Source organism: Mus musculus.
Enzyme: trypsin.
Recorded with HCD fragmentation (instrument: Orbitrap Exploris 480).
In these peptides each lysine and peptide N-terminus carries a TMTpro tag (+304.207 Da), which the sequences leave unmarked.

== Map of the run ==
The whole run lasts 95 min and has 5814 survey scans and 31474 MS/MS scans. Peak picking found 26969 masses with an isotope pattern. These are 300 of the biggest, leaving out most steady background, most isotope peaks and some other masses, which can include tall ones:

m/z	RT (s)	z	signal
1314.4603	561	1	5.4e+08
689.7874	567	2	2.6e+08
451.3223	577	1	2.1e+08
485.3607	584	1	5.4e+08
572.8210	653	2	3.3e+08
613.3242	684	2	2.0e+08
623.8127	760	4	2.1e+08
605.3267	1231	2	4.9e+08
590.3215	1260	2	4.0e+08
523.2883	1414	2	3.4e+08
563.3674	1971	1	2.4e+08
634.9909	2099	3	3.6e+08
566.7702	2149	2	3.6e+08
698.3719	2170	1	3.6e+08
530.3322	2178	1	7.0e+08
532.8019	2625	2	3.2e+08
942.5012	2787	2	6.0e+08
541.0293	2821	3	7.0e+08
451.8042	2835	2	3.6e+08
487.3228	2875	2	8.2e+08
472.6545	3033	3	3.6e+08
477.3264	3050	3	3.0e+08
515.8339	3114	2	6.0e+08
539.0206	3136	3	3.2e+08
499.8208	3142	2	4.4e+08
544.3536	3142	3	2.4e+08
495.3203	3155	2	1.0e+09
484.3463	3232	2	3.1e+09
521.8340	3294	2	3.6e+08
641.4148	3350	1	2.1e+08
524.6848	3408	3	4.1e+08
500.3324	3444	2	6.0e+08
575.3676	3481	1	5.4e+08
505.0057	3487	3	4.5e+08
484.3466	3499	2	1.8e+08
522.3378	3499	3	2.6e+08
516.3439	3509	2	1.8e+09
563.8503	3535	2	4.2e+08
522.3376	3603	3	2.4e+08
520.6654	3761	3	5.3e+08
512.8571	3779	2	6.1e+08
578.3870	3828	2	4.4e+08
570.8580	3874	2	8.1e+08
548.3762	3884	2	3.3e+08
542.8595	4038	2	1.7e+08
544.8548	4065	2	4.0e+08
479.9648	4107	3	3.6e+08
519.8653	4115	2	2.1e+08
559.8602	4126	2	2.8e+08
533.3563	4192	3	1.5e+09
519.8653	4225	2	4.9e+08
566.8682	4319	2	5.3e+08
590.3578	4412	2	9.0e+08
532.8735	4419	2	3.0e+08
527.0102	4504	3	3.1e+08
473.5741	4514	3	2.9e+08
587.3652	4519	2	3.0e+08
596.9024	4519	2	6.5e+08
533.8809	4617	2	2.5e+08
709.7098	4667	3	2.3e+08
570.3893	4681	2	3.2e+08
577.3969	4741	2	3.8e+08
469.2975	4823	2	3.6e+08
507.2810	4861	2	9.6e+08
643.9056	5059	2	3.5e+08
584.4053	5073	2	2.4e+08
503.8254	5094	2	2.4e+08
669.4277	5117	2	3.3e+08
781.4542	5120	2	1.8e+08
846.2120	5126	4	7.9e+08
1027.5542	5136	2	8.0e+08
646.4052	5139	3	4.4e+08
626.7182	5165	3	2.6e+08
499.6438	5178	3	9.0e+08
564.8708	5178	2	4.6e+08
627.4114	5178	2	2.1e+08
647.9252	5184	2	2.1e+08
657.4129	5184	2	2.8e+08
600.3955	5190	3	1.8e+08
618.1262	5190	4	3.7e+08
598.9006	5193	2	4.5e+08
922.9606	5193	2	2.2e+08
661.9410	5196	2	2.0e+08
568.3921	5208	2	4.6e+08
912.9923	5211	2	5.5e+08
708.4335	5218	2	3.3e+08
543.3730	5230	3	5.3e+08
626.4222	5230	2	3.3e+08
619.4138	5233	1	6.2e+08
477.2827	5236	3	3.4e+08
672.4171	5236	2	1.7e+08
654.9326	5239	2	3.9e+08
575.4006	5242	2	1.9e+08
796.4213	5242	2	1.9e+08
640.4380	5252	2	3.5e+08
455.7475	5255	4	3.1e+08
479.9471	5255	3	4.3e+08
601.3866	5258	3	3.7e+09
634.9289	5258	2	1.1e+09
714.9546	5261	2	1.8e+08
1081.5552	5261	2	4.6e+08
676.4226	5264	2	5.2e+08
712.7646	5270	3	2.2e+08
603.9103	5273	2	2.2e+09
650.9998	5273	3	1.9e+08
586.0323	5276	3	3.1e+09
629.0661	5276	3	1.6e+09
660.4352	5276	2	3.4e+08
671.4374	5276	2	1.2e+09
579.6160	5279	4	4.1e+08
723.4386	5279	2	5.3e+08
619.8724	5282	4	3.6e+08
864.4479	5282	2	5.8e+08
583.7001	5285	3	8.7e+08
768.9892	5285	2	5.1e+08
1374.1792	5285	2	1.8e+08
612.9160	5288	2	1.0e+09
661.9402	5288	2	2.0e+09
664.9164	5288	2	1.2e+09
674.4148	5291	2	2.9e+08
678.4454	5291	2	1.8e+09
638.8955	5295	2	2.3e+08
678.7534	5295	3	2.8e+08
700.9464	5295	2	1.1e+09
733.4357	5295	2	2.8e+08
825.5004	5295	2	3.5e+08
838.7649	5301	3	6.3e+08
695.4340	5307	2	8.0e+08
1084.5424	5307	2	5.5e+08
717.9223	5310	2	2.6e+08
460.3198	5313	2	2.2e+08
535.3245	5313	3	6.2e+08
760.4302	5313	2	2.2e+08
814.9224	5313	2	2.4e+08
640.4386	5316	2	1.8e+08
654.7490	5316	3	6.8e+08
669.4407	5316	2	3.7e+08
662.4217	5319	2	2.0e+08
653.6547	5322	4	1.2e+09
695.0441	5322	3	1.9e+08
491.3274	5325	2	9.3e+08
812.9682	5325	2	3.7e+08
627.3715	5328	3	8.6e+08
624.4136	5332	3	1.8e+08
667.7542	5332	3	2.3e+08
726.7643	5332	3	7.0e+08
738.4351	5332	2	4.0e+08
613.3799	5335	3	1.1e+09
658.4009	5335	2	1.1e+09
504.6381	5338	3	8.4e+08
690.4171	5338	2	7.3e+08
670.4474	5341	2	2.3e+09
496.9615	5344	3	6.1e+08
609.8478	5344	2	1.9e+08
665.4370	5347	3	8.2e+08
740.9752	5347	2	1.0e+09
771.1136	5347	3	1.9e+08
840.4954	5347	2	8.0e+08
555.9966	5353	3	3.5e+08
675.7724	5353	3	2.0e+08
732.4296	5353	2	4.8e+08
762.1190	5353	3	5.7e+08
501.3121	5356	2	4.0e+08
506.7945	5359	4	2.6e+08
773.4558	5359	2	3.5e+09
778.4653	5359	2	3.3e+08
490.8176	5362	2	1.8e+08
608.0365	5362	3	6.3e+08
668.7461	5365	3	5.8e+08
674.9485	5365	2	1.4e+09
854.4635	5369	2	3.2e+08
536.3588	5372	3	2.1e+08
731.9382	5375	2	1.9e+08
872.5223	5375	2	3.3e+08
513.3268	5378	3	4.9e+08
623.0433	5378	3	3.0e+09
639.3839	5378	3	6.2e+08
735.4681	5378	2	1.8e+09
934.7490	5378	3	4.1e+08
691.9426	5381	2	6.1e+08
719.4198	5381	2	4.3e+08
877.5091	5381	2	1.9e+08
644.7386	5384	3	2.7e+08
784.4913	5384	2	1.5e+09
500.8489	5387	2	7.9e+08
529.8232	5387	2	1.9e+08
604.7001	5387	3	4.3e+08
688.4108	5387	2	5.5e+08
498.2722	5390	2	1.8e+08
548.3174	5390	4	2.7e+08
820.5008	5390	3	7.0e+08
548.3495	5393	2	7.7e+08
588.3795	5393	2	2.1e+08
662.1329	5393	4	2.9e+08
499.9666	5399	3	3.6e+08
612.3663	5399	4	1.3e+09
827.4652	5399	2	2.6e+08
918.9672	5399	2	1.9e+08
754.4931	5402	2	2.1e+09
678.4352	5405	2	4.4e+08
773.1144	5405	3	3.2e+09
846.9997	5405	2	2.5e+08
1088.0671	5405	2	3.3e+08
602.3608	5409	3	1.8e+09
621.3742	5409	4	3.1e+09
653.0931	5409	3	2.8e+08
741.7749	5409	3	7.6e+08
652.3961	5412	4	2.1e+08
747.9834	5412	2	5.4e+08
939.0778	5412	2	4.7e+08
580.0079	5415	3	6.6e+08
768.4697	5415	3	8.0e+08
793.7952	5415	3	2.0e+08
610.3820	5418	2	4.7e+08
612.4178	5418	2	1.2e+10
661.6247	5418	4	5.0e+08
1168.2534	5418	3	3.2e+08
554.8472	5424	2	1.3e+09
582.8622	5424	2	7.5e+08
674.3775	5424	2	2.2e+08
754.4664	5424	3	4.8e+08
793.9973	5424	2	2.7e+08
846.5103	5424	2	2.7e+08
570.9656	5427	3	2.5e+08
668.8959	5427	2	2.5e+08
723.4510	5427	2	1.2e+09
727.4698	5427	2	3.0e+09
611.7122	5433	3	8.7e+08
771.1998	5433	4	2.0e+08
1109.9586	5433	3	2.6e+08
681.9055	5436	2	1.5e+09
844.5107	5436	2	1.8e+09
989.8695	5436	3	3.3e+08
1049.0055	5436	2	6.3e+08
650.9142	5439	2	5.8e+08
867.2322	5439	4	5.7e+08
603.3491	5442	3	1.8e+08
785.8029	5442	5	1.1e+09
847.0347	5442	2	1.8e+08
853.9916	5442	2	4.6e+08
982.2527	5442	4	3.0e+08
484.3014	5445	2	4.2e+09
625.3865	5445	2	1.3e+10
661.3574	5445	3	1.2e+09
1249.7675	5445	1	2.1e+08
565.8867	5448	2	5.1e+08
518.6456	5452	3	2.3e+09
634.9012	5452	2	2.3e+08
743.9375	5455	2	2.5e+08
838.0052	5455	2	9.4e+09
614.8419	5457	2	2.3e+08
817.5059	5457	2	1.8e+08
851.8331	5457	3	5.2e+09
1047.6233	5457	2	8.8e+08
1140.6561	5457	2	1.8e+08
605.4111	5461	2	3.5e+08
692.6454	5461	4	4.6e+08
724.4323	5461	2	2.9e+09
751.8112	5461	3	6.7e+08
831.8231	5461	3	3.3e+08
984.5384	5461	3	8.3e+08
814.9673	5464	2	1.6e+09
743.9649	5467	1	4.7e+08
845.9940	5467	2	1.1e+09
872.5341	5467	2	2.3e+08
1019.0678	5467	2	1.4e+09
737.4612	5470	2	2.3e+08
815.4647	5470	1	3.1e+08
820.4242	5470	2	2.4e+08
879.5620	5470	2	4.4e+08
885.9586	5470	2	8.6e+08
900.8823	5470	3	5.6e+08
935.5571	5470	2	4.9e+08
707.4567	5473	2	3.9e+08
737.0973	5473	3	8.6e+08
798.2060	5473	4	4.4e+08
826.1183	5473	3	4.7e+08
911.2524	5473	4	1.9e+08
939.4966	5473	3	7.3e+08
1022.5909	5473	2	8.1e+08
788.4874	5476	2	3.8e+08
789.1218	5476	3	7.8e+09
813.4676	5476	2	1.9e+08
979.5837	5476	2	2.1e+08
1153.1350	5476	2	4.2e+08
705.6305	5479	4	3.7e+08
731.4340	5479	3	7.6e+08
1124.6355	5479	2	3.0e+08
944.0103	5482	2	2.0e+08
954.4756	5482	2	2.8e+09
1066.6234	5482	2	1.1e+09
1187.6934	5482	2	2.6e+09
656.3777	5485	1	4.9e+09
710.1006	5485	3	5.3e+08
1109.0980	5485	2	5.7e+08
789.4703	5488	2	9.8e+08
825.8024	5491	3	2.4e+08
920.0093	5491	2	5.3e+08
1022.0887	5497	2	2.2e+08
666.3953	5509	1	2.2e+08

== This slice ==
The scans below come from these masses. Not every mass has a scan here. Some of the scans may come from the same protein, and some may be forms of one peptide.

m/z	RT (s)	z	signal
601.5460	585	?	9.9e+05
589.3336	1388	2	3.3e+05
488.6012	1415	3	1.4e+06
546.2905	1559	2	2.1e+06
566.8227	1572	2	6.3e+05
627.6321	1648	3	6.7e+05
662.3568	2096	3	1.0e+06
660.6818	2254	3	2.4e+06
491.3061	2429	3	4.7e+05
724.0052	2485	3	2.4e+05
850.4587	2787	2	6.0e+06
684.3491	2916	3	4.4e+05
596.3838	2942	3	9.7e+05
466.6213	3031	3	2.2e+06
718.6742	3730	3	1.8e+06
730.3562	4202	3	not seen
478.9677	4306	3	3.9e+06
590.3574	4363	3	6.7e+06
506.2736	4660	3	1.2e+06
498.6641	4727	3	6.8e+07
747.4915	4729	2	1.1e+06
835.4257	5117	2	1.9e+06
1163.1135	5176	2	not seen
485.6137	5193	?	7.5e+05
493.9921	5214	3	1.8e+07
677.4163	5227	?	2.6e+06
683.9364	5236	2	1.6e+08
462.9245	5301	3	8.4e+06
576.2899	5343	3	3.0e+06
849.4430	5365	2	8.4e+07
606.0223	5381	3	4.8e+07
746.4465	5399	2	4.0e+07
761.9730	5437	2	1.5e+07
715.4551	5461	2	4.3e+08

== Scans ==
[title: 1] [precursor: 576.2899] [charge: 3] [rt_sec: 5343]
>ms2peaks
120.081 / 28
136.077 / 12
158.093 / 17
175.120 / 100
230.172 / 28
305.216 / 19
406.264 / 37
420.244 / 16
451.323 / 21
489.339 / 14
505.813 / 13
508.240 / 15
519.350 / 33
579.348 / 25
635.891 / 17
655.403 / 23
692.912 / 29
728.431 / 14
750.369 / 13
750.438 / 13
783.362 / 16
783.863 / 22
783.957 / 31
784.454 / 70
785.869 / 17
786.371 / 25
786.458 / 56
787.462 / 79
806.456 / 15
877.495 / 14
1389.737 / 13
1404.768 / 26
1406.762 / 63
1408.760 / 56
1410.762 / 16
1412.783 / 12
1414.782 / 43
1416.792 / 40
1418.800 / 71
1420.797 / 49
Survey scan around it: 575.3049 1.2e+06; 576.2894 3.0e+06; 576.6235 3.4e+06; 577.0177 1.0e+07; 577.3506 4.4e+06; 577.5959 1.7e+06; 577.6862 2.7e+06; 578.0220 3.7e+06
Marked peaks: {"y1": 175.120, "y4": 508.240, "y6": 750.369, "y1-17": 158.093, "a1": 406.264, "intact tag": 305.216}
Assignment: EEEERLEAMMR
Estimated probability: 90%
Source protein: MAP7 domain-containing protein 2 (Map7d2, A2AG50)

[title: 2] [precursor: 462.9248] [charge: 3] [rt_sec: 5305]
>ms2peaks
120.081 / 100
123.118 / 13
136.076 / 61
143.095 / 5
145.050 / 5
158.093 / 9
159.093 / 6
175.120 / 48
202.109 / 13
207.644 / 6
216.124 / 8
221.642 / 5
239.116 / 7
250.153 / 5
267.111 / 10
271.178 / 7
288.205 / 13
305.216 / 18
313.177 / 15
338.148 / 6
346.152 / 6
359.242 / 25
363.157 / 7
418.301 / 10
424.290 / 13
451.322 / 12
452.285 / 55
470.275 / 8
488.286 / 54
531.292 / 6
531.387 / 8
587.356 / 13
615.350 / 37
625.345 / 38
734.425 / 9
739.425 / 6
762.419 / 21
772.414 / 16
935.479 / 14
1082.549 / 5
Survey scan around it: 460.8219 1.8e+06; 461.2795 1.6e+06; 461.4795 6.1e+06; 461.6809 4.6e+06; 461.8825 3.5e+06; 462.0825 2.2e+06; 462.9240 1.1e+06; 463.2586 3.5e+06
Marked peaks: {"y1": 175.120, "y2": 288.205, "y3": 359.242, "y4": 488.286, "y5": 625.345, "y5^2+": 313.177, "y6": 772.414, "y7": 935.479, "b1": 452.285, "b2": 615.350, "b3": 762.419, "y1-17": 158.093, "y2-17": 271.178, "y4-18": 470.275, "a1": 424.290, "a2": 587.356, "a3": 734.425, "int(HE-28)": 239.116, "int(HE)": 267.111, "int(HEA)": 338.148, "imm. F": 120.081, "imm. Y": 136.076, "intact tag": 305.216}
Assignment: FYFHEALR
Estimated probability: 99%
Source protein: Telomeric repeat-binding factor 2 (Terf2, O35144)

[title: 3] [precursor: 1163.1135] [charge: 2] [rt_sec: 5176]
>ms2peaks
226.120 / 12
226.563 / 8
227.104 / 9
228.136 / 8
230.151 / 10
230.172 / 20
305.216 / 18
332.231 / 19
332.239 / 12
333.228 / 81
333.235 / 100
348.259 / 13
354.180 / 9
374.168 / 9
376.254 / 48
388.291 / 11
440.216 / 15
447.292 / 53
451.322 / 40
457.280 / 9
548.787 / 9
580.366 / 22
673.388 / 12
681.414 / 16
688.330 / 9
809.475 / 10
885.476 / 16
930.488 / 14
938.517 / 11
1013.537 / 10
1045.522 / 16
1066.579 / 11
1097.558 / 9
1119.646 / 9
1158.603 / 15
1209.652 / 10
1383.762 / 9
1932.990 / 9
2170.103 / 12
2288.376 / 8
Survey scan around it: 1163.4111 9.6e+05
Marked peaks: {"y1": 451.322, "y2": 580.366, "y3": 681.414, "y4": 809.475, "y5": 938.517, "y6": 1066.579, "b1": 376.254, "b2": 447.292, "b4": 673.388, "b6": 930.488, "b7": 1045.522, "b8": 1158.603, "a1": 348.259, "intact tag": 305.216}
Assignment: AAPEEQDLTQEQTEK
Estimated probability: 99%
Source protein: FAS-associated factor 2 (Faf2, Q3TDN2)

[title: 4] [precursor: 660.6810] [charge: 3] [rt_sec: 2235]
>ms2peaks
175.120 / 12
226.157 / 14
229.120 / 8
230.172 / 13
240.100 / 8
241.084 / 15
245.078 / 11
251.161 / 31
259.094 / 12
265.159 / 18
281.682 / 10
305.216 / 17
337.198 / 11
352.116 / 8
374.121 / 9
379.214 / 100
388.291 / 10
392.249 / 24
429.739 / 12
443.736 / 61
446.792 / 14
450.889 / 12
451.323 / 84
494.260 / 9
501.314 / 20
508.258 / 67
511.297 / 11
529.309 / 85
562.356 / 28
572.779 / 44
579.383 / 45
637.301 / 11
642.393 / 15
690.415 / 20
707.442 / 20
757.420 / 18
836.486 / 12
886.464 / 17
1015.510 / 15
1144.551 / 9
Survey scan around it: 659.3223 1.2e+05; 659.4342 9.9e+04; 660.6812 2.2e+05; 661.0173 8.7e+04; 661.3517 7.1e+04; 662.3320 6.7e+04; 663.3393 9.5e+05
Marked peaks: {"y1": 451.323, "y2": 579.383, "y3": 707.442, "y4": 836.486, "b1": 392.249, "b2": 529.309, "b2^2+": 265.159, "b3": 642.393, "b4": 757.420, "b4^2+": 379.214, "b5": 886.464, "b5^2+": 443.736, "b6": 1015.510, "b6^2+": 508.258, "b7": 1144.551, "b7^2+": 572.779, "b8^2+": 637.301, "y2-17": 562.356, "y2-17^2+": 281.682, "y3-17": 690.415, "b2-18": 511.297, "a2": 501.314, "int(LD)": 229.120, "int(EE-18)": 241.084, "int(DE)": 245.078, "int(EE)": 259.094, "int(DEE)": 374.121, "intact tag": 305.216}
Assignment: SHLDEEEEQQK
Estimated probability: 99%
Source protein: Phosducin-like protein (Pdcl, Q9DBX2)

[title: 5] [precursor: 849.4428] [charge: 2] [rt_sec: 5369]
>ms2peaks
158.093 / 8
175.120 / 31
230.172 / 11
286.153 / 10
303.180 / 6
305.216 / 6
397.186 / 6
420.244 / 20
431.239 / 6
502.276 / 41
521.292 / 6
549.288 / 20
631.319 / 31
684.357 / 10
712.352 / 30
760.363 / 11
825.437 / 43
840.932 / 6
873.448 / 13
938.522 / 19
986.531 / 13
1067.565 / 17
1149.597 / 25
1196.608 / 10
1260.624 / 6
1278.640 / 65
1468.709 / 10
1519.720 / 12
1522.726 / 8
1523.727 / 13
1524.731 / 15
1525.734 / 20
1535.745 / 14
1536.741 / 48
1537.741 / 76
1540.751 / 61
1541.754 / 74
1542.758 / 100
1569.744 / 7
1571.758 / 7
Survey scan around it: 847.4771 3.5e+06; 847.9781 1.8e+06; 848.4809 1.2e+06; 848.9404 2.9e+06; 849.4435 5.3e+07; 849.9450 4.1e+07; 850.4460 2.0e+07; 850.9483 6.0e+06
Marked peaks: {"y1": 175.120, "y2": 303.180, "y3": 431.239, "y4": 502.276, "y5": 631.319, "y6": 760.363, "y7": 873.448, "y8": 986.531, "y9": 1149.597, "y10": 1278.640, "b1": 420.244, "b2": 549.288, "b3": 712.352, "b4": 825.437, "b5": 938.522, "b6": 1067.565, "b7": 1196.608, "y1-17": 158.093, "y2-17": 286.153, "y10-18": 1260.624, "a2": 521.292, "a3": 684.357, "prec-17^2+": 840.932, "intact tag": 305.216}
Assignment: DEYLLEEAQQR
Estimated probability: 99%
Source protein: Protein Shroom2 (Shroom2, A2ALU4)

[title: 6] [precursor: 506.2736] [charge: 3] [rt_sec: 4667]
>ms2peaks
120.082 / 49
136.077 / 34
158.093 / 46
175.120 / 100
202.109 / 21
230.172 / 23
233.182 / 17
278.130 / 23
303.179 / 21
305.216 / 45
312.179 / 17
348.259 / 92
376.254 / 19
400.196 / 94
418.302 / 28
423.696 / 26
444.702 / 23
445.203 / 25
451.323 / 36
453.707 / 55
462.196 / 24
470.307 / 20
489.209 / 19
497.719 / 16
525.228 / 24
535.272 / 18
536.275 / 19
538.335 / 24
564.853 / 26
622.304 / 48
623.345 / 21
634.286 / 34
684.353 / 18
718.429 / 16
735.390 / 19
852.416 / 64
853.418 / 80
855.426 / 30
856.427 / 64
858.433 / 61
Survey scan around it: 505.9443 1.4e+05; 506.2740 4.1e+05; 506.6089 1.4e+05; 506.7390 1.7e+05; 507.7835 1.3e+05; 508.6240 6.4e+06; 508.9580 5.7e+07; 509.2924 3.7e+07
Marked peaks: {"y1": 175.120, "y2": 312.179, "b2": 535.272, "b3": 622.304, "b4": 735.390, "y1-17": 158.093, "intact tag": 305.216}
Assignment: DDSLVELEHR
Estimated probability: 95%
Source protein: Phospholipase DDHD1 (Ddhd1, Q80YA3)

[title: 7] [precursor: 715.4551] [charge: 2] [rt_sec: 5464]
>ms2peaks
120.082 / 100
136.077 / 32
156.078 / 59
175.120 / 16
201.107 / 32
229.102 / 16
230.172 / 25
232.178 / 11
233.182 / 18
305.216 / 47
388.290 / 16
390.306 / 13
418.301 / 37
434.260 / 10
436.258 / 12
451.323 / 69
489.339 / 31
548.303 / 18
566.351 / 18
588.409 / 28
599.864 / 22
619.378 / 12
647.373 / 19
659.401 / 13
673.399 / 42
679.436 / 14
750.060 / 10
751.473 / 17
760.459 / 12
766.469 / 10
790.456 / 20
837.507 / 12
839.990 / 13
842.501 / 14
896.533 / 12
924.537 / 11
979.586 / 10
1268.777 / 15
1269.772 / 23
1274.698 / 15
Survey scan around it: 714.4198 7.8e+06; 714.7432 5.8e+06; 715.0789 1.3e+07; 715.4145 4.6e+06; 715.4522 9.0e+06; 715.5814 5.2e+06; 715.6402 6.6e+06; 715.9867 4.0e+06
Marked peaks: {"y1": 451.323, "y2": 566.351, "y3": 679.436, "y4": 842.501, "b1": 418.301, "b2": 489.339, "b3": 588.409, "b4": 751.473, "b6": 979.586, "y5-17": 924.537, "a1": 390.306, "imm. Y": 136.077, "intact tag": 305.216}
Assignment: LAVYIDK
Estimated probability: 99%
Source protein: Lamin-B1 (Lmnb1, P14733)

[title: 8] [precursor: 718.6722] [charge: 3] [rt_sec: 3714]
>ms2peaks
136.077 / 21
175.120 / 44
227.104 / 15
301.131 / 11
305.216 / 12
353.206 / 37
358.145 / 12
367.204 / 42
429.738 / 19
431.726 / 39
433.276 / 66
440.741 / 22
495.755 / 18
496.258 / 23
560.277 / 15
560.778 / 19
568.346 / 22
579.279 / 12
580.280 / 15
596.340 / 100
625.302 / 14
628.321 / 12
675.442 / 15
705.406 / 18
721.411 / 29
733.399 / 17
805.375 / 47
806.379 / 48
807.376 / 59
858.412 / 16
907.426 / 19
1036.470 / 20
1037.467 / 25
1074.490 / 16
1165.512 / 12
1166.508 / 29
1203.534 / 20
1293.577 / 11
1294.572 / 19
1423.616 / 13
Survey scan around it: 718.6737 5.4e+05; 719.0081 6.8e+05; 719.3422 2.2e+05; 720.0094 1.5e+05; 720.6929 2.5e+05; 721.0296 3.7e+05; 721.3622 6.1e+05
Marked peaks: {"y1": 175.120, "y5": 579.279, "y7": 805.375, "b1": 433.276, "b2": 596.340, "b3": 733.399, "b3^2+": 367.204, "b4^2+": 431.726, "b5^2+": 495.755, "b6^2+": 560.277, "a2": 568.346, "a3": 705.406, "int(PE)": 227.104, "int(YH)": 301.131, "int(PEM)": 358.145, "imm. Y": 136.077, "intact tag": 305.216, "b6^2+ isotope": 560.778, "y7 isotope": 806.379}
Assignment: QYHEQEETPEMMAAR
Estimated probability: 99%
Source protein: Epidermal growth factor receptor kinase substrate 8 (Eps8, Q08509)

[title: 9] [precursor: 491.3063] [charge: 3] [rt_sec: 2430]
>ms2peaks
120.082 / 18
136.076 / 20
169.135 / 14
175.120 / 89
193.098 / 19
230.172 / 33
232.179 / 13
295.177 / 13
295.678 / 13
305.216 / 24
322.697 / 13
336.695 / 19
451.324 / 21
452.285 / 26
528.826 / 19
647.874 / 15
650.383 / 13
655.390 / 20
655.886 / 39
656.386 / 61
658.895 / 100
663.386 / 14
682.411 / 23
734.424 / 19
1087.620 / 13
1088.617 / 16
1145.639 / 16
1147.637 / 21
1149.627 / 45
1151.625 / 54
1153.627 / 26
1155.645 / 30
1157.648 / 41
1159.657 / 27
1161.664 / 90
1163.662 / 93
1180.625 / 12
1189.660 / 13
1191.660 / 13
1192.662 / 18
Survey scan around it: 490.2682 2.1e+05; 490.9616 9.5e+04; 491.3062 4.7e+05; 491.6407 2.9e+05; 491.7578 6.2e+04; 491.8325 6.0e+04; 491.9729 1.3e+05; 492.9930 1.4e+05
Marked peaks: {"y1": 175.120, "b4^2+": 528.826, "intact tag": 305.216}
Assignment: MKTSIQR
Estimated probability: 90%
Source protein: ATP-dependent 6-phosphofructokinase, platelet type (Pfkp, Q9WUA3)

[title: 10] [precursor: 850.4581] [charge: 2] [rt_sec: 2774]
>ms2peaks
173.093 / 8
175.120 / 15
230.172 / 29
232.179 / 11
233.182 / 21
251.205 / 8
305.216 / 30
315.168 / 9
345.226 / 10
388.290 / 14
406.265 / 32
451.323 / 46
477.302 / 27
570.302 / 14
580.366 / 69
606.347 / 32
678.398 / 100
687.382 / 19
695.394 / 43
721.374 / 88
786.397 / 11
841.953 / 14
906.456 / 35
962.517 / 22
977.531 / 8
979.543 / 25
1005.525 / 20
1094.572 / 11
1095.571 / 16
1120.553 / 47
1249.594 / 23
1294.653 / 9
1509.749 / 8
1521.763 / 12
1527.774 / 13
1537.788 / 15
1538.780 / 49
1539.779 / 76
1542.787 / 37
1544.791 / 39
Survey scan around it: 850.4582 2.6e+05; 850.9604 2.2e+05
Marked peaks: {"y1": 451.323, "y2": 580.366, "y3": 695.394, "y6": 979.543, "y7": 1094.572, "y9": 1294.653, "b1": 406.265, "b2": 477.302, "b3": 606.347, "b4": 721.374, "b6": 906.456, "b7": 1005.525, "b8": 1120.553, "b9": 1249.594, "y6-17": 962.517, "a7": 977.531, "prec-17^2+": 841.953, "intact tag": 305.216}
Assignment: TAEDQGVDEK
Estimated probability: 99%
Source protein: Guanine nucleotide-binding protein G(olf) subunit alpha (Gnal, Q8CGK7)

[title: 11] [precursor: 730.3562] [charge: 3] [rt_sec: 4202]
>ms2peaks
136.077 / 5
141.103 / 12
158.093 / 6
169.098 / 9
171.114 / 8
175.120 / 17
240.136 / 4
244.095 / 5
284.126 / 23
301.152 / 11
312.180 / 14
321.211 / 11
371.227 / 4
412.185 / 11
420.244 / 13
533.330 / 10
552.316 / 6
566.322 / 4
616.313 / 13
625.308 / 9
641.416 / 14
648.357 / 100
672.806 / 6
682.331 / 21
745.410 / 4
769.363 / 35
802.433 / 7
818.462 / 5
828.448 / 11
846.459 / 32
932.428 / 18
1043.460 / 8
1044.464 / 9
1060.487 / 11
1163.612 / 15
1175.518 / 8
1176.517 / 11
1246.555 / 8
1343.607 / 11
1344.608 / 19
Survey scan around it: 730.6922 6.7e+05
Marked peaks: {"y1": 175.120, "y2": 312.180, "y5": 625.308, "y6": 682.331, "y7": 769.363, "y8": 932.428, "y9": 1060.487, "y10": 1175.518, "y11": 1246.555, "y12": 1343.607, "b1": 420.244, "b2": 533.330, "b3": 648.357, "b4": 745.410, "b5": 846.459, "y1-17": 158.093, "y9-17": 1043.460, "b5-18": 828.448, "a5": 818.462, "int(PA-28)": 141.103, "int(PA)": 169.098, "int(DQ)": 244.095, "int(PAD)": 284.126, "int(PADQ)": 412.185, "imm. Y": 136.077, "y9-17 isotope": 1044.464, "y10 isotope": 1176.517}
Assignment: DLDPTPADQYSGPSEHR
Estimated probability: 99%
Source protein: Protein Shroom2 (Shroom2, A2ALU4)

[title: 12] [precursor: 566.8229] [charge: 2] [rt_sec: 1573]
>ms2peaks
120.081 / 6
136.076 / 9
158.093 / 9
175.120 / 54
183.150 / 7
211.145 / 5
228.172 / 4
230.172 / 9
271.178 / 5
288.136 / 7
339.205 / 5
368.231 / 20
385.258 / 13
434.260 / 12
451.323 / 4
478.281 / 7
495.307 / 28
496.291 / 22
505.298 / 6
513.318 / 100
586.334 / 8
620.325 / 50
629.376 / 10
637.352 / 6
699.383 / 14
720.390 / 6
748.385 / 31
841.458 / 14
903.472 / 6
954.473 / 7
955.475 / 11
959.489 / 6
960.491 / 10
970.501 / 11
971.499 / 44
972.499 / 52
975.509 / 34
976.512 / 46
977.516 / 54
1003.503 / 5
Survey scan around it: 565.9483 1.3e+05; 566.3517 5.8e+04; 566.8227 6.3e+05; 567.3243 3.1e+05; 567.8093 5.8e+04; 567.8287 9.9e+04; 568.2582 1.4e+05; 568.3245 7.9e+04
Marked peaks: {"y1": 175.120, "y3": 385.258, "y4": 513.318, "y6": 699.383, "b1": 434.260, "b2": 505.298, "b3": 620.325, "b4": 748.385, "y1-17": 158.093, "y2-17": 271.178, "y3-17": 368.231, "y4-18": 495.307, "y4-17": 496.291, "a4": 720.390, "int(PL-28)": 183.150, "int(PL)": 211.145, "int(QPL)": 339.205}
Assignment: EADQPLR
Estimated probability: 95%
Source protein: DDB1- and CUL4-associated factor 1 (Dcaf1, Q80TR8)

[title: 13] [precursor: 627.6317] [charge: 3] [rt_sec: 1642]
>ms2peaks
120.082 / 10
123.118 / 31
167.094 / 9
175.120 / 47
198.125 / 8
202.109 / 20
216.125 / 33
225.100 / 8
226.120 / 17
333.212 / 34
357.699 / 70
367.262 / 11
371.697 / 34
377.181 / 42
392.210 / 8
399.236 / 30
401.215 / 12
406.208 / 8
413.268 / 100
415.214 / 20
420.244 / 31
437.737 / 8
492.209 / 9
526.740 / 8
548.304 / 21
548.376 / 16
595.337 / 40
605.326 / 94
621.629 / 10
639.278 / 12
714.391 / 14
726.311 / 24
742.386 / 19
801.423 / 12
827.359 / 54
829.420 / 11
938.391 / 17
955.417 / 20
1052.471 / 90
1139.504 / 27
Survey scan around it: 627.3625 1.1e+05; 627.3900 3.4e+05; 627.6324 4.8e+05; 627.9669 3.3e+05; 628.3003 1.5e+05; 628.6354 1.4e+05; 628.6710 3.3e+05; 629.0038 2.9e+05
Marked peaks: {"y1": 175.120, "y3": 377.181, "y4": 492.209, "y5": 639.278, "y6": 726.311, "y7": 827.359, "y8": 955.417, "y9": 1052.471, "y9^2+": 526.740, "y10": 1139.504, "b1": 420.244, "b2": 548.304, "b3": 605.326, "b4": 742.386, "b4^2+": 371.697, "b5": 829.420, "b5^2+": 415.214, "y8-17": 938.391, "b5-18^2+": 406.208, "a4": 714.391, "a5": 801.423, "prec-18^3+": 621.629, "int(PQ-28)": 198.125, "int(HS)": 225.100, "int(PQ)": 226.120, "imm. F": 120.082}
Assignment: DQGHSPQTSFDSDR
Estimated probability: 99%
Source protein: FERM domain-containing protein 4B (Frmd4b, Q920B0)

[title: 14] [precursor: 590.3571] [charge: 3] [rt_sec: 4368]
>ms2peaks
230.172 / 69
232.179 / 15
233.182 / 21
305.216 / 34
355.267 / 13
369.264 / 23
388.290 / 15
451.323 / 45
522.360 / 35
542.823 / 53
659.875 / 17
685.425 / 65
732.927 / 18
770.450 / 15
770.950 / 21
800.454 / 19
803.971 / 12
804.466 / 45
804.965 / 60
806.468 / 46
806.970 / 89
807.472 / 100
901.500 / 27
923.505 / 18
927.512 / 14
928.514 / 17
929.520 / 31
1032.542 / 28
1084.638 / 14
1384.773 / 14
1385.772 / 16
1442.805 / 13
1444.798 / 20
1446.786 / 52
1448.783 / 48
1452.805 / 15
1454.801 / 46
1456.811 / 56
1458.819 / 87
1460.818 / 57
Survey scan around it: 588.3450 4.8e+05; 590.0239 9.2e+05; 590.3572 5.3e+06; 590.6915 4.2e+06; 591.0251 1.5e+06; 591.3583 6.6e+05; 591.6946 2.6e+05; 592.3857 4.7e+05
Marked peaks: {"y1": 451.323, "y2": 522.360, "y3": 685.425, "y4": 800.454, "y5": 901.500, "y6": 1032.542, "b1^2+": 369.264, "b4": 1084.638, "b4^2+": 542.823, "b6^2+": 659.875, "intact tag": 305.216}
Assignment: KMTDYAK
Estimated probability: 99%
Source protein: 26S proteasome non-ATPase regulatory subunit 8 (Psmd8, Q9CX56)

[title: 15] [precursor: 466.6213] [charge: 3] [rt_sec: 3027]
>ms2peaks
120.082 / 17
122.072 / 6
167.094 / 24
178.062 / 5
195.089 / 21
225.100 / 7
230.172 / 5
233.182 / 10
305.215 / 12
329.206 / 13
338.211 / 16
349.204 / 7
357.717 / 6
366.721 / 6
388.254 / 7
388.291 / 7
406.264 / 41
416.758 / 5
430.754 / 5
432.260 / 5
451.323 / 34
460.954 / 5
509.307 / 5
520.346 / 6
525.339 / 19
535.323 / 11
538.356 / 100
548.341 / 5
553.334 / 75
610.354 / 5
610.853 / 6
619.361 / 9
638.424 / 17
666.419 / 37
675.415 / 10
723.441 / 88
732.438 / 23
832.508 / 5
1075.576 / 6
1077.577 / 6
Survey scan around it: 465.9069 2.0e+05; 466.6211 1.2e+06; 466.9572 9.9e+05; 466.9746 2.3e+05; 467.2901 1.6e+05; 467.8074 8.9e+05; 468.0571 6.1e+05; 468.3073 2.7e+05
Marked peaks: {"y1": 451.323, "y2": 538.356, "y3": 675.415, "y3^2+": 338.211, "y4": 732.438, "y4^2+": 366.721, "b1": 406.264, "b2": 553.334, "b3": 666.419, "b4": 723.441, "b5^2+": 430.754, "y2-18": 520.346, "y3-18^2+": 329.206, "y4-18^2+": 357.717, "b2-18": 535.323, "a2": 525.339, "a3": 638.424, "int(GH-28)": 167.094, "int(GH)": 195.089, "int(HS)": 225.100, "imm. F": 120.082, "intact tag": 305.215}
Assignment: TFIGHSK
Estimated probability: 99%
Source protein: Pre-mRNA-processing factor 17 (Cdc40, Q9DC48)

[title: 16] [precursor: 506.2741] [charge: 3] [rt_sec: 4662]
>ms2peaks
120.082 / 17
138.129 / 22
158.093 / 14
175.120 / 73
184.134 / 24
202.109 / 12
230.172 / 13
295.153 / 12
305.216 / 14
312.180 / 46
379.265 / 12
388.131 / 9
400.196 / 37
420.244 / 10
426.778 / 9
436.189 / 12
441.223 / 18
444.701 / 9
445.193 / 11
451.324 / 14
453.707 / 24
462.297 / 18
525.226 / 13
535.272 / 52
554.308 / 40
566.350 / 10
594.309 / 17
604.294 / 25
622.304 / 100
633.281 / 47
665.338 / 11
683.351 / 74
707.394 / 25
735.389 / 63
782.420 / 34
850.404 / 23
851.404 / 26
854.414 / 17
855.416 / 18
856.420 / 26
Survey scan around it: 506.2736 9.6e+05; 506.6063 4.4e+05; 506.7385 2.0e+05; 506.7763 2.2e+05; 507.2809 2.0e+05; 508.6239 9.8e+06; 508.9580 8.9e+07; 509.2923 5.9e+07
The same precursor as scan 6 and at about the same time. Recurring here: scan 6's b2, b3, b4, y1 and y2.
Marked peaks: {"y1": 175.120, "y2": 312.180, "y3": 441.223, "y4": 554.308, "y5": 683.351, "y6": 782.420, "b1": 420.244, "b2": 535.272, "b3": 622.304, "b4": 735.389, "y1-17": 158.093, "y2-17": 295.153, "y5-18": 665.338, "b3-18": 604.294, "a3": 594.309, "a4": 707.394, "intact tag": 305.216}
Assignment: DDSLVELEHR
Estimated probability: 99%
Source protein: Phospholipase DDHD1 (Ddhd1, Q80YA3)

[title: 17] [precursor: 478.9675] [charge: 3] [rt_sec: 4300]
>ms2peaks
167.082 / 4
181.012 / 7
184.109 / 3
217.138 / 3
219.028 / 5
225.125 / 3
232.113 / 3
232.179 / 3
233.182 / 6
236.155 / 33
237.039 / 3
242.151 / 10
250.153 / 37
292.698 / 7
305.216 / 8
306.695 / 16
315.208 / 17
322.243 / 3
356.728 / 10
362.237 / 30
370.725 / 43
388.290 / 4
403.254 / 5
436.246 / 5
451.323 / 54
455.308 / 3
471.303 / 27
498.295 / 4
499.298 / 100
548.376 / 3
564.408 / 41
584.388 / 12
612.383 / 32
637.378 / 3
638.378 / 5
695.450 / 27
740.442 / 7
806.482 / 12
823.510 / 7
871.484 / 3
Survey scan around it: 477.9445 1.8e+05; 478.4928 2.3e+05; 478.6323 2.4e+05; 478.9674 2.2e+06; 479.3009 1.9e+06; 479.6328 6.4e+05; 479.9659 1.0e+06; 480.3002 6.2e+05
Marked peaks: {"y1": 451.323, "y2": 564.408, "y3": 695.450, "y4": 823.510, "b1": 362.237, "b2": 499.298, "b2^2+": 250.153, "b3": 612.383, "b3^2+": 306.695, "b4": 740.442, "b4^2+": 370.725, "b5": 871.484, "b5^2+": 436.246, "y4-17": 806.482, "a2": 471.303, "a3": 584.388, "int(LQ)": 242.151, "intact tag": 305.216}
Assignment: GHLQMLK
Estimated probability: 99%
Source protein: MKI67 FHA domain-interacting nucleolar phosphoprotein (Nifk, Q91VE6)

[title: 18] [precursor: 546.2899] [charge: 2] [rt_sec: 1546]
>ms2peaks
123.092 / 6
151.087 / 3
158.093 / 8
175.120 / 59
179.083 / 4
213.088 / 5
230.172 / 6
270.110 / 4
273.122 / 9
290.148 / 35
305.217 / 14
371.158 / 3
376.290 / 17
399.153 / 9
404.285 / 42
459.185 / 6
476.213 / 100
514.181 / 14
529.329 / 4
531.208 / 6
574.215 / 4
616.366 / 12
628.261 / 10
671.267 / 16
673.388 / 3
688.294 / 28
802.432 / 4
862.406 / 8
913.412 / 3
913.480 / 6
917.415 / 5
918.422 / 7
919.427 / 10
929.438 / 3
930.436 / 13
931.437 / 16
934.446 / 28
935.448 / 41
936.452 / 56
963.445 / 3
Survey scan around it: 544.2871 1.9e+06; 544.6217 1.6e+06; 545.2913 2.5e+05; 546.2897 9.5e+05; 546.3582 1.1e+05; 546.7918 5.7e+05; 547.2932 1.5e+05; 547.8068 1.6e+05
Marked peaks: {"y1": 175.120, "y2": 290.148, "y4": 476.213, "y6": 688.294, "b1": 404.285, "b3": 616.366, "b4": 673.388, "b5": 802.432, "y1-17": 158.093, "y2-17": 273.122, "y4-17": 459.185, "y5-17": 574.215, "y6-17": 671.267, "a1": 376.290, "int(PD)": 213.088, "int(PDG)": 270.110, "int(PDGE)": 399.153, "int(PDGED)": 514.181, "intact tag": 305.217}
Assignment: VPDGEDR
Estimated probability: 99%
Source protein: Reticulon-3 (Rtn3, Q9ES97)

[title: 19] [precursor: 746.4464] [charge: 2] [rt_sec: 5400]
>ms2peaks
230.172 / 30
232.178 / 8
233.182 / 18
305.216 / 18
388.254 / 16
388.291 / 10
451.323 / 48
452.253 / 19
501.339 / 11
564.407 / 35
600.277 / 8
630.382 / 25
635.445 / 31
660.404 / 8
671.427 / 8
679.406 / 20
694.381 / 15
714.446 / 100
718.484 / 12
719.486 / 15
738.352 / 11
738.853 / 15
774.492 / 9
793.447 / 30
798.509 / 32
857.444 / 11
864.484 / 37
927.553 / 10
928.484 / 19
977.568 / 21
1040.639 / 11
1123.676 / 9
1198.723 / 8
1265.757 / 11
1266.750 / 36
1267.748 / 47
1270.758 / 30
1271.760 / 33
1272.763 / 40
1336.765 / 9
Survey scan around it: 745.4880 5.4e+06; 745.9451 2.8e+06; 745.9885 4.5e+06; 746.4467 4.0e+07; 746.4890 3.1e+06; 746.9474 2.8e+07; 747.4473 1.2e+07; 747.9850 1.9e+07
Marked peaks: {"y1": 451.323, "y2": 564.407, "y3": 635.445, "y4": 798.509, "y5": 927.553, "y6": 1040.639, "b1": 452.253, "b3": 694.381, "b4": 857.444, "b5": 928.484, "b2-64": 501.339, "b3-64": 630.382, "b4-64": 793.447, "b5-64": 864.484, "b6-64": 977.568, "prec-64^2+": 714.446, "intact tag": 305.216}
Assignment: M[Oxidation]LEYALK
Estimated probability: 99%
Source protein: Striatin-3 (Strn3, Q9ERG2) (or a close relative)

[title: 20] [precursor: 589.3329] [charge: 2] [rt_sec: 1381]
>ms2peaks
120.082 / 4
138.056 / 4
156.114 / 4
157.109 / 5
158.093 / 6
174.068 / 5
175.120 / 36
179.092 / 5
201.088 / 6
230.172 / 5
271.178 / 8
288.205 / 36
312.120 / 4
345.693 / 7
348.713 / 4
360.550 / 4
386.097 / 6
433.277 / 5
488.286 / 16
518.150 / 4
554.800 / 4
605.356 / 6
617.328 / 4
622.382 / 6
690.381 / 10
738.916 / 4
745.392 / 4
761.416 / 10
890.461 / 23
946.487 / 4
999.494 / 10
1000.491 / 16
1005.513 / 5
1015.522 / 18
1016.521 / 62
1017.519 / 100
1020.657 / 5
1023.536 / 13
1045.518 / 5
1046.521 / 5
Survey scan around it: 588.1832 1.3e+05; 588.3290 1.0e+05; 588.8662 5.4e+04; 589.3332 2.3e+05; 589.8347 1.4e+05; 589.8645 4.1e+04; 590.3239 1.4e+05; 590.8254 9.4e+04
Marked peaks: {"y1": 175.120, "y2": 288.205, "y4": 488.286, "y5": 617.328, "y6": 745.392, "b1": 433.277, "b3": 690.381, "b4": 761.416, "b5": 890.461, "y1-18": 157.109, "y1-17": 158.093, "y2-17": 271.178}
Assignment: QQEAELR
Estimated probability: 90%
Source protein: A-kinase anchoring protein 17A (Akap17a, A0AAA9WW07)

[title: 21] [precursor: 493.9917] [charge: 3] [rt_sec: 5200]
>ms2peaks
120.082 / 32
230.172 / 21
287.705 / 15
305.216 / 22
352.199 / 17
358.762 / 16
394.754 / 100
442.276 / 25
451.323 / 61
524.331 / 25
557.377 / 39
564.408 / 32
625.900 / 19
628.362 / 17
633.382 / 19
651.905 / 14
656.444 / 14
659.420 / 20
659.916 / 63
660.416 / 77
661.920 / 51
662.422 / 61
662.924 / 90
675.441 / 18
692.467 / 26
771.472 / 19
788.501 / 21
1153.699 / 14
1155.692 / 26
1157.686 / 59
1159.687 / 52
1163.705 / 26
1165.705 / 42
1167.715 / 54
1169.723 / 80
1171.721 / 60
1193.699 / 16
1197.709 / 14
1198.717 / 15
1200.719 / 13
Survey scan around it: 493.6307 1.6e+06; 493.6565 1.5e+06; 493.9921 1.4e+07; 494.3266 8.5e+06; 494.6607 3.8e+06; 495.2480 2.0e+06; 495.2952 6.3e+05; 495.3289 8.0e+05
Marked peaks: {"y1": 451.323, "y2": 564.408, "y3": 692.467, "b2^2+": 287.705, "b4": 788.501, "b4^2+": 394.754, "y3-17": 675.441, "b2-17": 557.377, "b3-17": 656.444, "b4-17": 771.472, "intact tag": 305.216}
Assignment: LRVDQLK
Estimated probability: 95%
Source protein: Golgi SNAP receptor complex member 2 (Gosr2, O35166)

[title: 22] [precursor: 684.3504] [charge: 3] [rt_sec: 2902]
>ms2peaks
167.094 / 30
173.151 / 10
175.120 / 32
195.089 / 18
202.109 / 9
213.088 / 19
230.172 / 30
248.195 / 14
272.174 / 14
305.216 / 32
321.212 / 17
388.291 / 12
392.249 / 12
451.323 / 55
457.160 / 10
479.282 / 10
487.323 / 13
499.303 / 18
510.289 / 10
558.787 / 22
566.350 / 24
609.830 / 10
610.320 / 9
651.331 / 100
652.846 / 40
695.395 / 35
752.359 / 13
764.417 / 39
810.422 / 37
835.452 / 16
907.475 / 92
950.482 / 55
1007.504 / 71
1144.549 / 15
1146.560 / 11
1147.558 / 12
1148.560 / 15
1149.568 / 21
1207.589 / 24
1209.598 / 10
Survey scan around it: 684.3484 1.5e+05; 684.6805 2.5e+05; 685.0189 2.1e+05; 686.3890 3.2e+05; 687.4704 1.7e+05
Marked peaks: {"y1": 451.323, "y2": 566.350, "y3": 695.395, "y4": 810.422, "y5": 907.475, "b1": 392.249, "b2": 479.282, "b4": 651.331, "b5": 764.417, "b6": 835.452, "b7": 950.482, "b8": 1007.504, "int(GH-28)": 167.094, "int(GH)": 195.089, "int(PD)": 213.088, "int(PDED)": 457.160, "intact tag": 305.216}
Assignment: SSGDLADGHPDEDK
Estimated probability: 99%
Source protein: Transmembrane protein 278 (Tmem278, Q3TYP4)

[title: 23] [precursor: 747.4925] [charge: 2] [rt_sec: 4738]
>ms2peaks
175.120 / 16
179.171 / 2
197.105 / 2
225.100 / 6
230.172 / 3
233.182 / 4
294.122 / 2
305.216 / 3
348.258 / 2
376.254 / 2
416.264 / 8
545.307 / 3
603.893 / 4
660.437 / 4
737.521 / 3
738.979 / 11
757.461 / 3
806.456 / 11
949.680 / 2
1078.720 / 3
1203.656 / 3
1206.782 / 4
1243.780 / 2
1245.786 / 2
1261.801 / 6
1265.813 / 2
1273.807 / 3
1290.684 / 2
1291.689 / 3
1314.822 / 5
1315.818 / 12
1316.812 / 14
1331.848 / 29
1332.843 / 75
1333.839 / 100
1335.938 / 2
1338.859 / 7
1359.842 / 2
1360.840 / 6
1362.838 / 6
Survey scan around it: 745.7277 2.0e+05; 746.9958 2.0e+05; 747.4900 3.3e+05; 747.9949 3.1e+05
Marked peaks: {"y1": 175.120, "y3": 416.264, "y4": 545.307, "y6": 757.461, "b1": 737.521, "b3": 949.680, "b4": 1078.720, "b5": 1206.782, "b5^2+": 603.893, "b6^2+": 660.437, "prec-17^2+": 738.979, "intact tag": 305.216}
Assignment: KLVEQLR
Estimated probability: 98%
Source protein: Guanine nucleotide-binding protein G(I)/G(S)/G(O) subunit gamma-7 (Gng7, Q61016)

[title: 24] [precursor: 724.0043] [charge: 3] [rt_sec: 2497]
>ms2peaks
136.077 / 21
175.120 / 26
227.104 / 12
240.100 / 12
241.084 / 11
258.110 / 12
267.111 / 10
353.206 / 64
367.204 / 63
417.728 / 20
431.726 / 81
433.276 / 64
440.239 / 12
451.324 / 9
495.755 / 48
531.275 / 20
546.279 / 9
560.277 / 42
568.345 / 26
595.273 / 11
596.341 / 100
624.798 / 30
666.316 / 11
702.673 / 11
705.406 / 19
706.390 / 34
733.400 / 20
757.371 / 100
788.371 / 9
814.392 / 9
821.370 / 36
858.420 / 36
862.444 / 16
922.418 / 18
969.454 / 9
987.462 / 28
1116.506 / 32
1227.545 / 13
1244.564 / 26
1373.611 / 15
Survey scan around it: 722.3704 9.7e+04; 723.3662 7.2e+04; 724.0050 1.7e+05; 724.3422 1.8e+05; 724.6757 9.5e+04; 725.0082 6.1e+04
Relative to scan 8, this peptide measures about 16.00 Da heavier. Shared peaks include scan 8's b1, b2, b3, b3^2+, b4^2+, b5^2+, b6^2+ and y1. Shifted by that mass: scan 8's y5 to 595.273, y7 to 821.370.
Marked peaks: {"y1": 175.120, "y5": 595.273, "y7": 821.370, "y8": 922.418, "b1": 433.276, "b2": 596.341, "b3": 733.400, "b3^2+": 367.204, "b4": 862.444, "b4^2+": 431.726, "b5^2+": 495.755, "b6^2+": 560.277, "b7^2+": 624.798, "b10^2+": 788.371, "y5-64": 531.275, "y7-64": 757.371, "y8-64": 858.420, "y9-64": 987.462, "y10-64": 1116.506, "y11-64": 1244.564, "y12-64": 1373.611, "b8-18^2+": 666.316, "a2": 568.345, "a3": 705.406, "prec-64^3+": 702.673, "int(PE)": 227.104, "int(EQ-18)": 240.100, "int(EQ)": 258.110, "int(HE)": 267.111, "imm. Y": 136.077}
Assignment: QYHEQEETPEMM[Oxidation]AAR
Estimated probability: 50%
Runners-up: QYHEQEETPEM[Oxidation]MAAR (confidence 45%)
The peaks do not settle the modification site.
Source protein: Epidermal growth factor receptor kinase substrate 8 (Eps8, Q08509)

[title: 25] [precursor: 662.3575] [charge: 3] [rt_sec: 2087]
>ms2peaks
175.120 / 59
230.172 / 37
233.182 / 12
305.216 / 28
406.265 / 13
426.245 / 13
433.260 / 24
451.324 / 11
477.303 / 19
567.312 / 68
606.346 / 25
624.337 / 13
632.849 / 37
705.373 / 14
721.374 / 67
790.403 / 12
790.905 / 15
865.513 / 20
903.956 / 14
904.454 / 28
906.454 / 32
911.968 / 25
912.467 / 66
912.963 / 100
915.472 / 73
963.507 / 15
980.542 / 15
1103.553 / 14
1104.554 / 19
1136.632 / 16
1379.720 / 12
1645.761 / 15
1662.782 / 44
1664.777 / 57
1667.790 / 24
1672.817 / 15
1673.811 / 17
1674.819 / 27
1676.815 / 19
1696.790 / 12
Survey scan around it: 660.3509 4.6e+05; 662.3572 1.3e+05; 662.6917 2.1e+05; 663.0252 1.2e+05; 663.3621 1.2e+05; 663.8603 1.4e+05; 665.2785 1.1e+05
Relative to scan 10, this peptide measures about 285.15 Da heavier. Shared peaks include scan 10's b1, b2, b3, b4 and b6. Moved by the same mass: that scan's y2 to 865.513 (y4 here), y3 to 980.542 (y5 here), y7 to 1379.720 (y9 here).
Marked peaks: {"y1": 175.120, "y4": 865.513, "y4^2+": 433.260, "y5": 980.542, "y7": 1136.632, "y8^2+": 632.849, "y9": 1379.720, "y11^2+": 790.403, "b1": 406.265, "b2": 477.303, "b3": 606.346, "b4": 721.374, "b6": 906.454, "y5-17": 963.507, "y8-17^2+": 624.337, "intact tag": 305.216, "y11^2+ isotope": 790.905}
Assignment: TAEDQGVDEKER
Estimated probability: 99%
Source protein: Guanine nucleotide-binding protein G(olf) subunit alpha (Gnal, Q8CGK7)

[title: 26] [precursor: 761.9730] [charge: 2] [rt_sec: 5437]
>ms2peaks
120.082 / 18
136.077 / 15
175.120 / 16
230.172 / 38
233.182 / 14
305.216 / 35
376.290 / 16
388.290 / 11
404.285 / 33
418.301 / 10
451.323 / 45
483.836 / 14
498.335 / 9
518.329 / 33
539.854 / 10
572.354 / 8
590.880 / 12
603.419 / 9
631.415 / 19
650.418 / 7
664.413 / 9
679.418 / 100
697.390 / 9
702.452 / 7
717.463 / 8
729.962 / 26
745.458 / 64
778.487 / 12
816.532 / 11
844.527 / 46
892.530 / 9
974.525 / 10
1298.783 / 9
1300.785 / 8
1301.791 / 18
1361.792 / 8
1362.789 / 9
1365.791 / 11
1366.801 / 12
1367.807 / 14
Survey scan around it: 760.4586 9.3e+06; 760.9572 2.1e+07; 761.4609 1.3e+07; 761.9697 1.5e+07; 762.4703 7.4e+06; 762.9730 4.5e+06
Marked peaks: {"y1": 451.323, "y3": 679.418, "y4": 778.487, "y5": 892.530, "b1": 404.285, "b2": 518.329, "b3": 631.415, "b4": 745.458, "b5": 844.527, "a1": 376.290, "a3": 603.419, "a4": 717.463, "a5": 816.532, "intact tag": 305.216}
Assignment: VNINVPMK
Estimated probability: 99%
Source protein: Cullin-1 (Cul1, Q9WTX6)

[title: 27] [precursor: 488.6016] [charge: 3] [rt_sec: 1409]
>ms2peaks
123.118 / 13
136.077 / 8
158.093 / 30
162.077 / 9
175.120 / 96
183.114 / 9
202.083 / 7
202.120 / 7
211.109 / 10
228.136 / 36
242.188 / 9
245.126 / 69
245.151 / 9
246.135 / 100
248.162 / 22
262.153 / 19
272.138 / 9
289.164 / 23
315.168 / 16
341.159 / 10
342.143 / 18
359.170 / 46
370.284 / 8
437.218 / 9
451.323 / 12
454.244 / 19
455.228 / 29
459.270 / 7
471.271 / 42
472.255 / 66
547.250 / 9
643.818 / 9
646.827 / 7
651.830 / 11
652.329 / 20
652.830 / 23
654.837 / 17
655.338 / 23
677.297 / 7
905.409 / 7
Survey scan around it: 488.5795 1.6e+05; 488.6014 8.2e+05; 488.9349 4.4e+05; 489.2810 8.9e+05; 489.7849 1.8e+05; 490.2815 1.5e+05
Marked peaks: {"y1": 175.120, "y2": 289.164, "y4": 547.250, "b5^2+": 459.270, "y1-17": 158.093, "y2-17": 272.138}
Assignment: VREVEEENR
Estimated probability: 45%
Runners-up: anything else (confidence 55%)
Source protein: Xylosyl- and glucuronyltransferase LARGE1 (Large1, Q9Z1M7), if the peptide is right

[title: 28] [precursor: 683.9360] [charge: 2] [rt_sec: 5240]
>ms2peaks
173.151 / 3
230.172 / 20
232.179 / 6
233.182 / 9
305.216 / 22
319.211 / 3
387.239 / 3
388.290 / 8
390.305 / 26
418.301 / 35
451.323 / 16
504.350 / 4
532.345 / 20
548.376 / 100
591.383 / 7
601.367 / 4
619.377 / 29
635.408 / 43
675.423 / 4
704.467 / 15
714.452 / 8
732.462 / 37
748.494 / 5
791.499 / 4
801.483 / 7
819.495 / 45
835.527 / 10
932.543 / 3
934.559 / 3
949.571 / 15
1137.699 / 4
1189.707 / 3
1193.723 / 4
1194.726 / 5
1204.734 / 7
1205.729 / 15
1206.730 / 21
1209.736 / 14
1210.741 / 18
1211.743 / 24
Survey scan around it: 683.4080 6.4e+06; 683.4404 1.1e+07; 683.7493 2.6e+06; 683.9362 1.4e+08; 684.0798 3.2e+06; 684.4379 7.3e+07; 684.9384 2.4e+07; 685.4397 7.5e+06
Marked peaks: {"y1": 451.323, "y2": 548.376, "y3": 635.408, "y4": 748.494, "y5": 835.527, "y6": 949.571, "b1": 418.301, "b2": 532.345, "b3": 619.377, "b4": 732.462, "b5": 819.495, "y6-17": 932.543, "b3-18": 601.367, "b4-18": 714.452, "b5-18": 801.483, "a1": 390.305, "a2": 504.350, "a3": 591.383, "a4": 704.467, "a5": 791.499, "prec-17^2+": 675.423, "intact tag": 305.216}
Assignment: INSLSPK
Estimated probability: 99%
Source protein: Leucine-rich glioma-inactivated protein 1 (Lgi1, Q9JIA1)

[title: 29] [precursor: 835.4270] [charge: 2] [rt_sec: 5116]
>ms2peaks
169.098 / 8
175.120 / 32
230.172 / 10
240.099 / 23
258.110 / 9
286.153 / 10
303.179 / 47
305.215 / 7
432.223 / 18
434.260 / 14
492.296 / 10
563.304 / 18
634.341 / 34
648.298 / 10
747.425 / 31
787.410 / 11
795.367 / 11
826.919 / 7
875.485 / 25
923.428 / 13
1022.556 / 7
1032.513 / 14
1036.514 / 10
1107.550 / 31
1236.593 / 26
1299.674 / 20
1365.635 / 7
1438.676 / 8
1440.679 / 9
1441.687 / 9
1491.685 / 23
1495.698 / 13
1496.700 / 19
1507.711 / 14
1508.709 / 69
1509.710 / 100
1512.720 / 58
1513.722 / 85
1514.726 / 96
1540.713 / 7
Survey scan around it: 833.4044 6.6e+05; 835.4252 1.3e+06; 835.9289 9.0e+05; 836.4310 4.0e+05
Marked peaks: {"y1": 175.120, "y2": 303.179, "y3": 432.223, "y5": 648.298, "y6": 795.367, "y7": 923.428, "y8": 1036.514, "y9": 1107.550, "y10": 1236.593, "b1": 434.260, "b2": 563.304, "b3": 634.341, "b4": 747.425, "b5": 875.485, "b6": 1022.556, "y2-17": 286.153, "prec-17^2+": 826.919, "intact tag": 305.215}
Assignment: EEAIQFSEEQR
Estimated probability: 99%
Source protein: X-ray repair cross-complementing protein 5 (Xrcc5, P27641)

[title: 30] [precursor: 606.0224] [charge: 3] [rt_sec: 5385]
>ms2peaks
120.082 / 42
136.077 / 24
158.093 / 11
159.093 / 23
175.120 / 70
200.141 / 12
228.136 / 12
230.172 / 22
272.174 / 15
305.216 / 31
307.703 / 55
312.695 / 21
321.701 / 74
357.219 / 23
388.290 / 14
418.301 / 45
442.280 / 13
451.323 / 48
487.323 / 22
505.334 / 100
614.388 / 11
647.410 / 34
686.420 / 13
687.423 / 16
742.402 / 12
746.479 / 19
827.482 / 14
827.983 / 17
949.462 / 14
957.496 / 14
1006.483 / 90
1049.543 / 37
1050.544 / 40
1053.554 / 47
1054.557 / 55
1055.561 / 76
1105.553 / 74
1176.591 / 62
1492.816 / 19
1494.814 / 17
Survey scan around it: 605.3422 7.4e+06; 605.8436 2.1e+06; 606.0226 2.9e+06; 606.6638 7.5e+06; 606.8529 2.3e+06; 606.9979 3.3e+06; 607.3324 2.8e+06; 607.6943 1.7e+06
Marked peaks: {"y1": 175.120, "y2": 272.174, "y4": 442.280, "y6": 742.402, "y8": 957.496, "b1": 418.301, "b3": 647.410, "b4": 746.479, "y1-17": 158.093, "y9-17": 1053.554, "imm. Y": 136.077, "intact tag": 305.216, "y9-17 isotope": 1054.557}
Assignment: LTQVLNTHYVAPR
Estimated probability: 99%
Source protein: SWI/SNF-related matrix-associated actin-dependent regulator of chromatin subfamily A member 2 (Smarca2, Q6DIC0) (or a close relative)

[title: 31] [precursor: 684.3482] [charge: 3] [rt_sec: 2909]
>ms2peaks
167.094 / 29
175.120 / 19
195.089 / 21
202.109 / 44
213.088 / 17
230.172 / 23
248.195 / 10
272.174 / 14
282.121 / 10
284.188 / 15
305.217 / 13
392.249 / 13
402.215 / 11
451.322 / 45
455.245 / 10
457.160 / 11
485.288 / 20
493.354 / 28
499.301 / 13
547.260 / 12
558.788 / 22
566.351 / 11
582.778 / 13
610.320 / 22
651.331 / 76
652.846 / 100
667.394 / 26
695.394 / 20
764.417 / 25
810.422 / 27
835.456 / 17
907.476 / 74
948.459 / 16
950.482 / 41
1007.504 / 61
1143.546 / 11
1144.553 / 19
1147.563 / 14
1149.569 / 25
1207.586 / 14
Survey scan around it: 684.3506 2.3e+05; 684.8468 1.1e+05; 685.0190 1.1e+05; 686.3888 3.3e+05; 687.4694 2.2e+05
Same precursor as scan 22 and at about the same time. Recurring here: scan 22's b6, b7, b8, y1, y2, y3, y4 and y5.
Marked peaks: {"y1": 451.322, "y2": 566.351, "y3": 695.394, "y4": 810.422, "y5": 907.476, "b1": 392.249, "b4": 651.331, "b5": 764.417, "b6": 835.456, "b7": 950.482, "b8": 1007.504, "b9": 1144.553, "int(GH-28)": 167.094, "int(GH)": 195.089, "int(PD)": 213.088, "int(PDED)": 457.160, "intact tag": 305.217}
Assignment: SSGDLADGHPDEDK
Estimated probability: 99%
Source protein: Transmembrane protein 278 (Tmem278, Q3TYP4)

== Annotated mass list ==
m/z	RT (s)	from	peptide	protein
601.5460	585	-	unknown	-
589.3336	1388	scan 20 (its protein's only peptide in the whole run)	QQEAELR	Akap17a (rests on one peptide)
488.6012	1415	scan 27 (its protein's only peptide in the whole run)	VREVEEENR (only a guess)	Large1, if the peptide is right (rests on one peptide)
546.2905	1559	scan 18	VPDGEDR	Rtn3
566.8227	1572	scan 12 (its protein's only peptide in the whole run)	EADQPLR	Dcaf1 (rests on one peptide)
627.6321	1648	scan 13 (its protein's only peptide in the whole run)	DQGHSPQTSFDSDR	Frmd4b (rests on one peptide)
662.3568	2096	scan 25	TAEDQGVDEKER	Gnal
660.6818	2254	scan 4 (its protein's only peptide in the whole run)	SHLDEEEEQQK	Pdcl (rests on one peptide)
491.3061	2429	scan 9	MKTSIQR	Pfkp
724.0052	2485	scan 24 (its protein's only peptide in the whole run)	QYHEQEETPEMM[Oxidation]AAR (site uncertain)	Eps8 (rests on one peptide)
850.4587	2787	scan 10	TAEDQGVDEK	Gnal
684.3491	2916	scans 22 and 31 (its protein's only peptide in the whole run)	SSGDLADGHPDEDK	Tmem278 (rests on one peptide)
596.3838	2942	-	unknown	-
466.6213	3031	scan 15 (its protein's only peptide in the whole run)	TFIGHSK	Cdc40 (rests on one peptide)
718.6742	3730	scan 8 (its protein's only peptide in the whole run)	QYHEQEETPEMMAAR	Eps8 (rests on one peptide)
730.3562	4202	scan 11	DLDPTPADQYSGPSEHR	Shroom2
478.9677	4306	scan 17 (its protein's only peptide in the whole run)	GHLQMLK	Nifk (rests on one peptide)
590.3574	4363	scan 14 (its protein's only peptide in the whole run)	KMTDYAK	Psmd8 (rests on one peptide)
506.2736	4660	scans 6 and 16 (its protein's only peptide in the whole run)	DDSLVELEHR	Ddhd1 (rests on one peptide)
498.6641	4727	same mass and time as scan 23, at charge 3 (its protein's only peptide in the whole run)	KLVEQLR	Gng7 (rests on one peptide)
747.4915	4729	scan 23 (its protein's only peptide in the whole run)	KLVEQLR	Gng7 (rests on one peptide)
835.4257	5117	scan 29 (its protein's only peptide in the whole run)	EEAIQFSEEQR	Xrcc5 (rests on one peptide)
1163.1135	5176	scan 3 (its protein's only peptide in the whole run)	AAPEEQDLTQEQTEK	Faf2 (rests on one peptide)
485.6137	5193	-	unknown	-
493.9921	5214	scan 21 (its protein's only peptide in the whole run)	LRVDQLK	Gosr2 (rests on one peptide)
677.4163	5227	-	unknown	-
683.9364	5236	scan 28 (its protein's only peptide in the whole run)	INSLSPK	Lgi1 (rests on one peptide)
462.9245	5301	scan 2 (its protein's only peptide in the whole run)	FYFHEALR	Terf2 (rests on one peptide)
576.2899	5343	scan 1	EEEERLEAMMR	Map7d2
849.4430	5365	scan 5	DEYLLEEAQQR	Shroom2
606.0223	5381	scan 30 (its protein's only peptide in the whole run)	LTQVLNTHYVAPR	Smarca2 (or a close relative) (rests on one peptide)
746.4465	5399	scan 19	M[Oxidation]LEYALK	Strn3 (or a close relative)
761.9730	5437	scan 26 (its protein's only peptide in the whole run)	VNINVPMK	Cul1 (rests on one peptide)
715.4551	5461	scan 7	LAVYIDK	Lmnb1

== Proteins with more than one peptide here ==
- Scans 5 and 11: 2 peptides of Protein Shroom2 (Shroom2, A2ALU4). These scans cover residues 722-738 and 1222-1232 of its 1481 residues.
- Scans 10 and 25: 2 peptides of Guanine nucleotide-binding protein G(olf) subunit alpha (Gnal, Q8CGK7). These scans cover residues 10-21 of its 381 residues.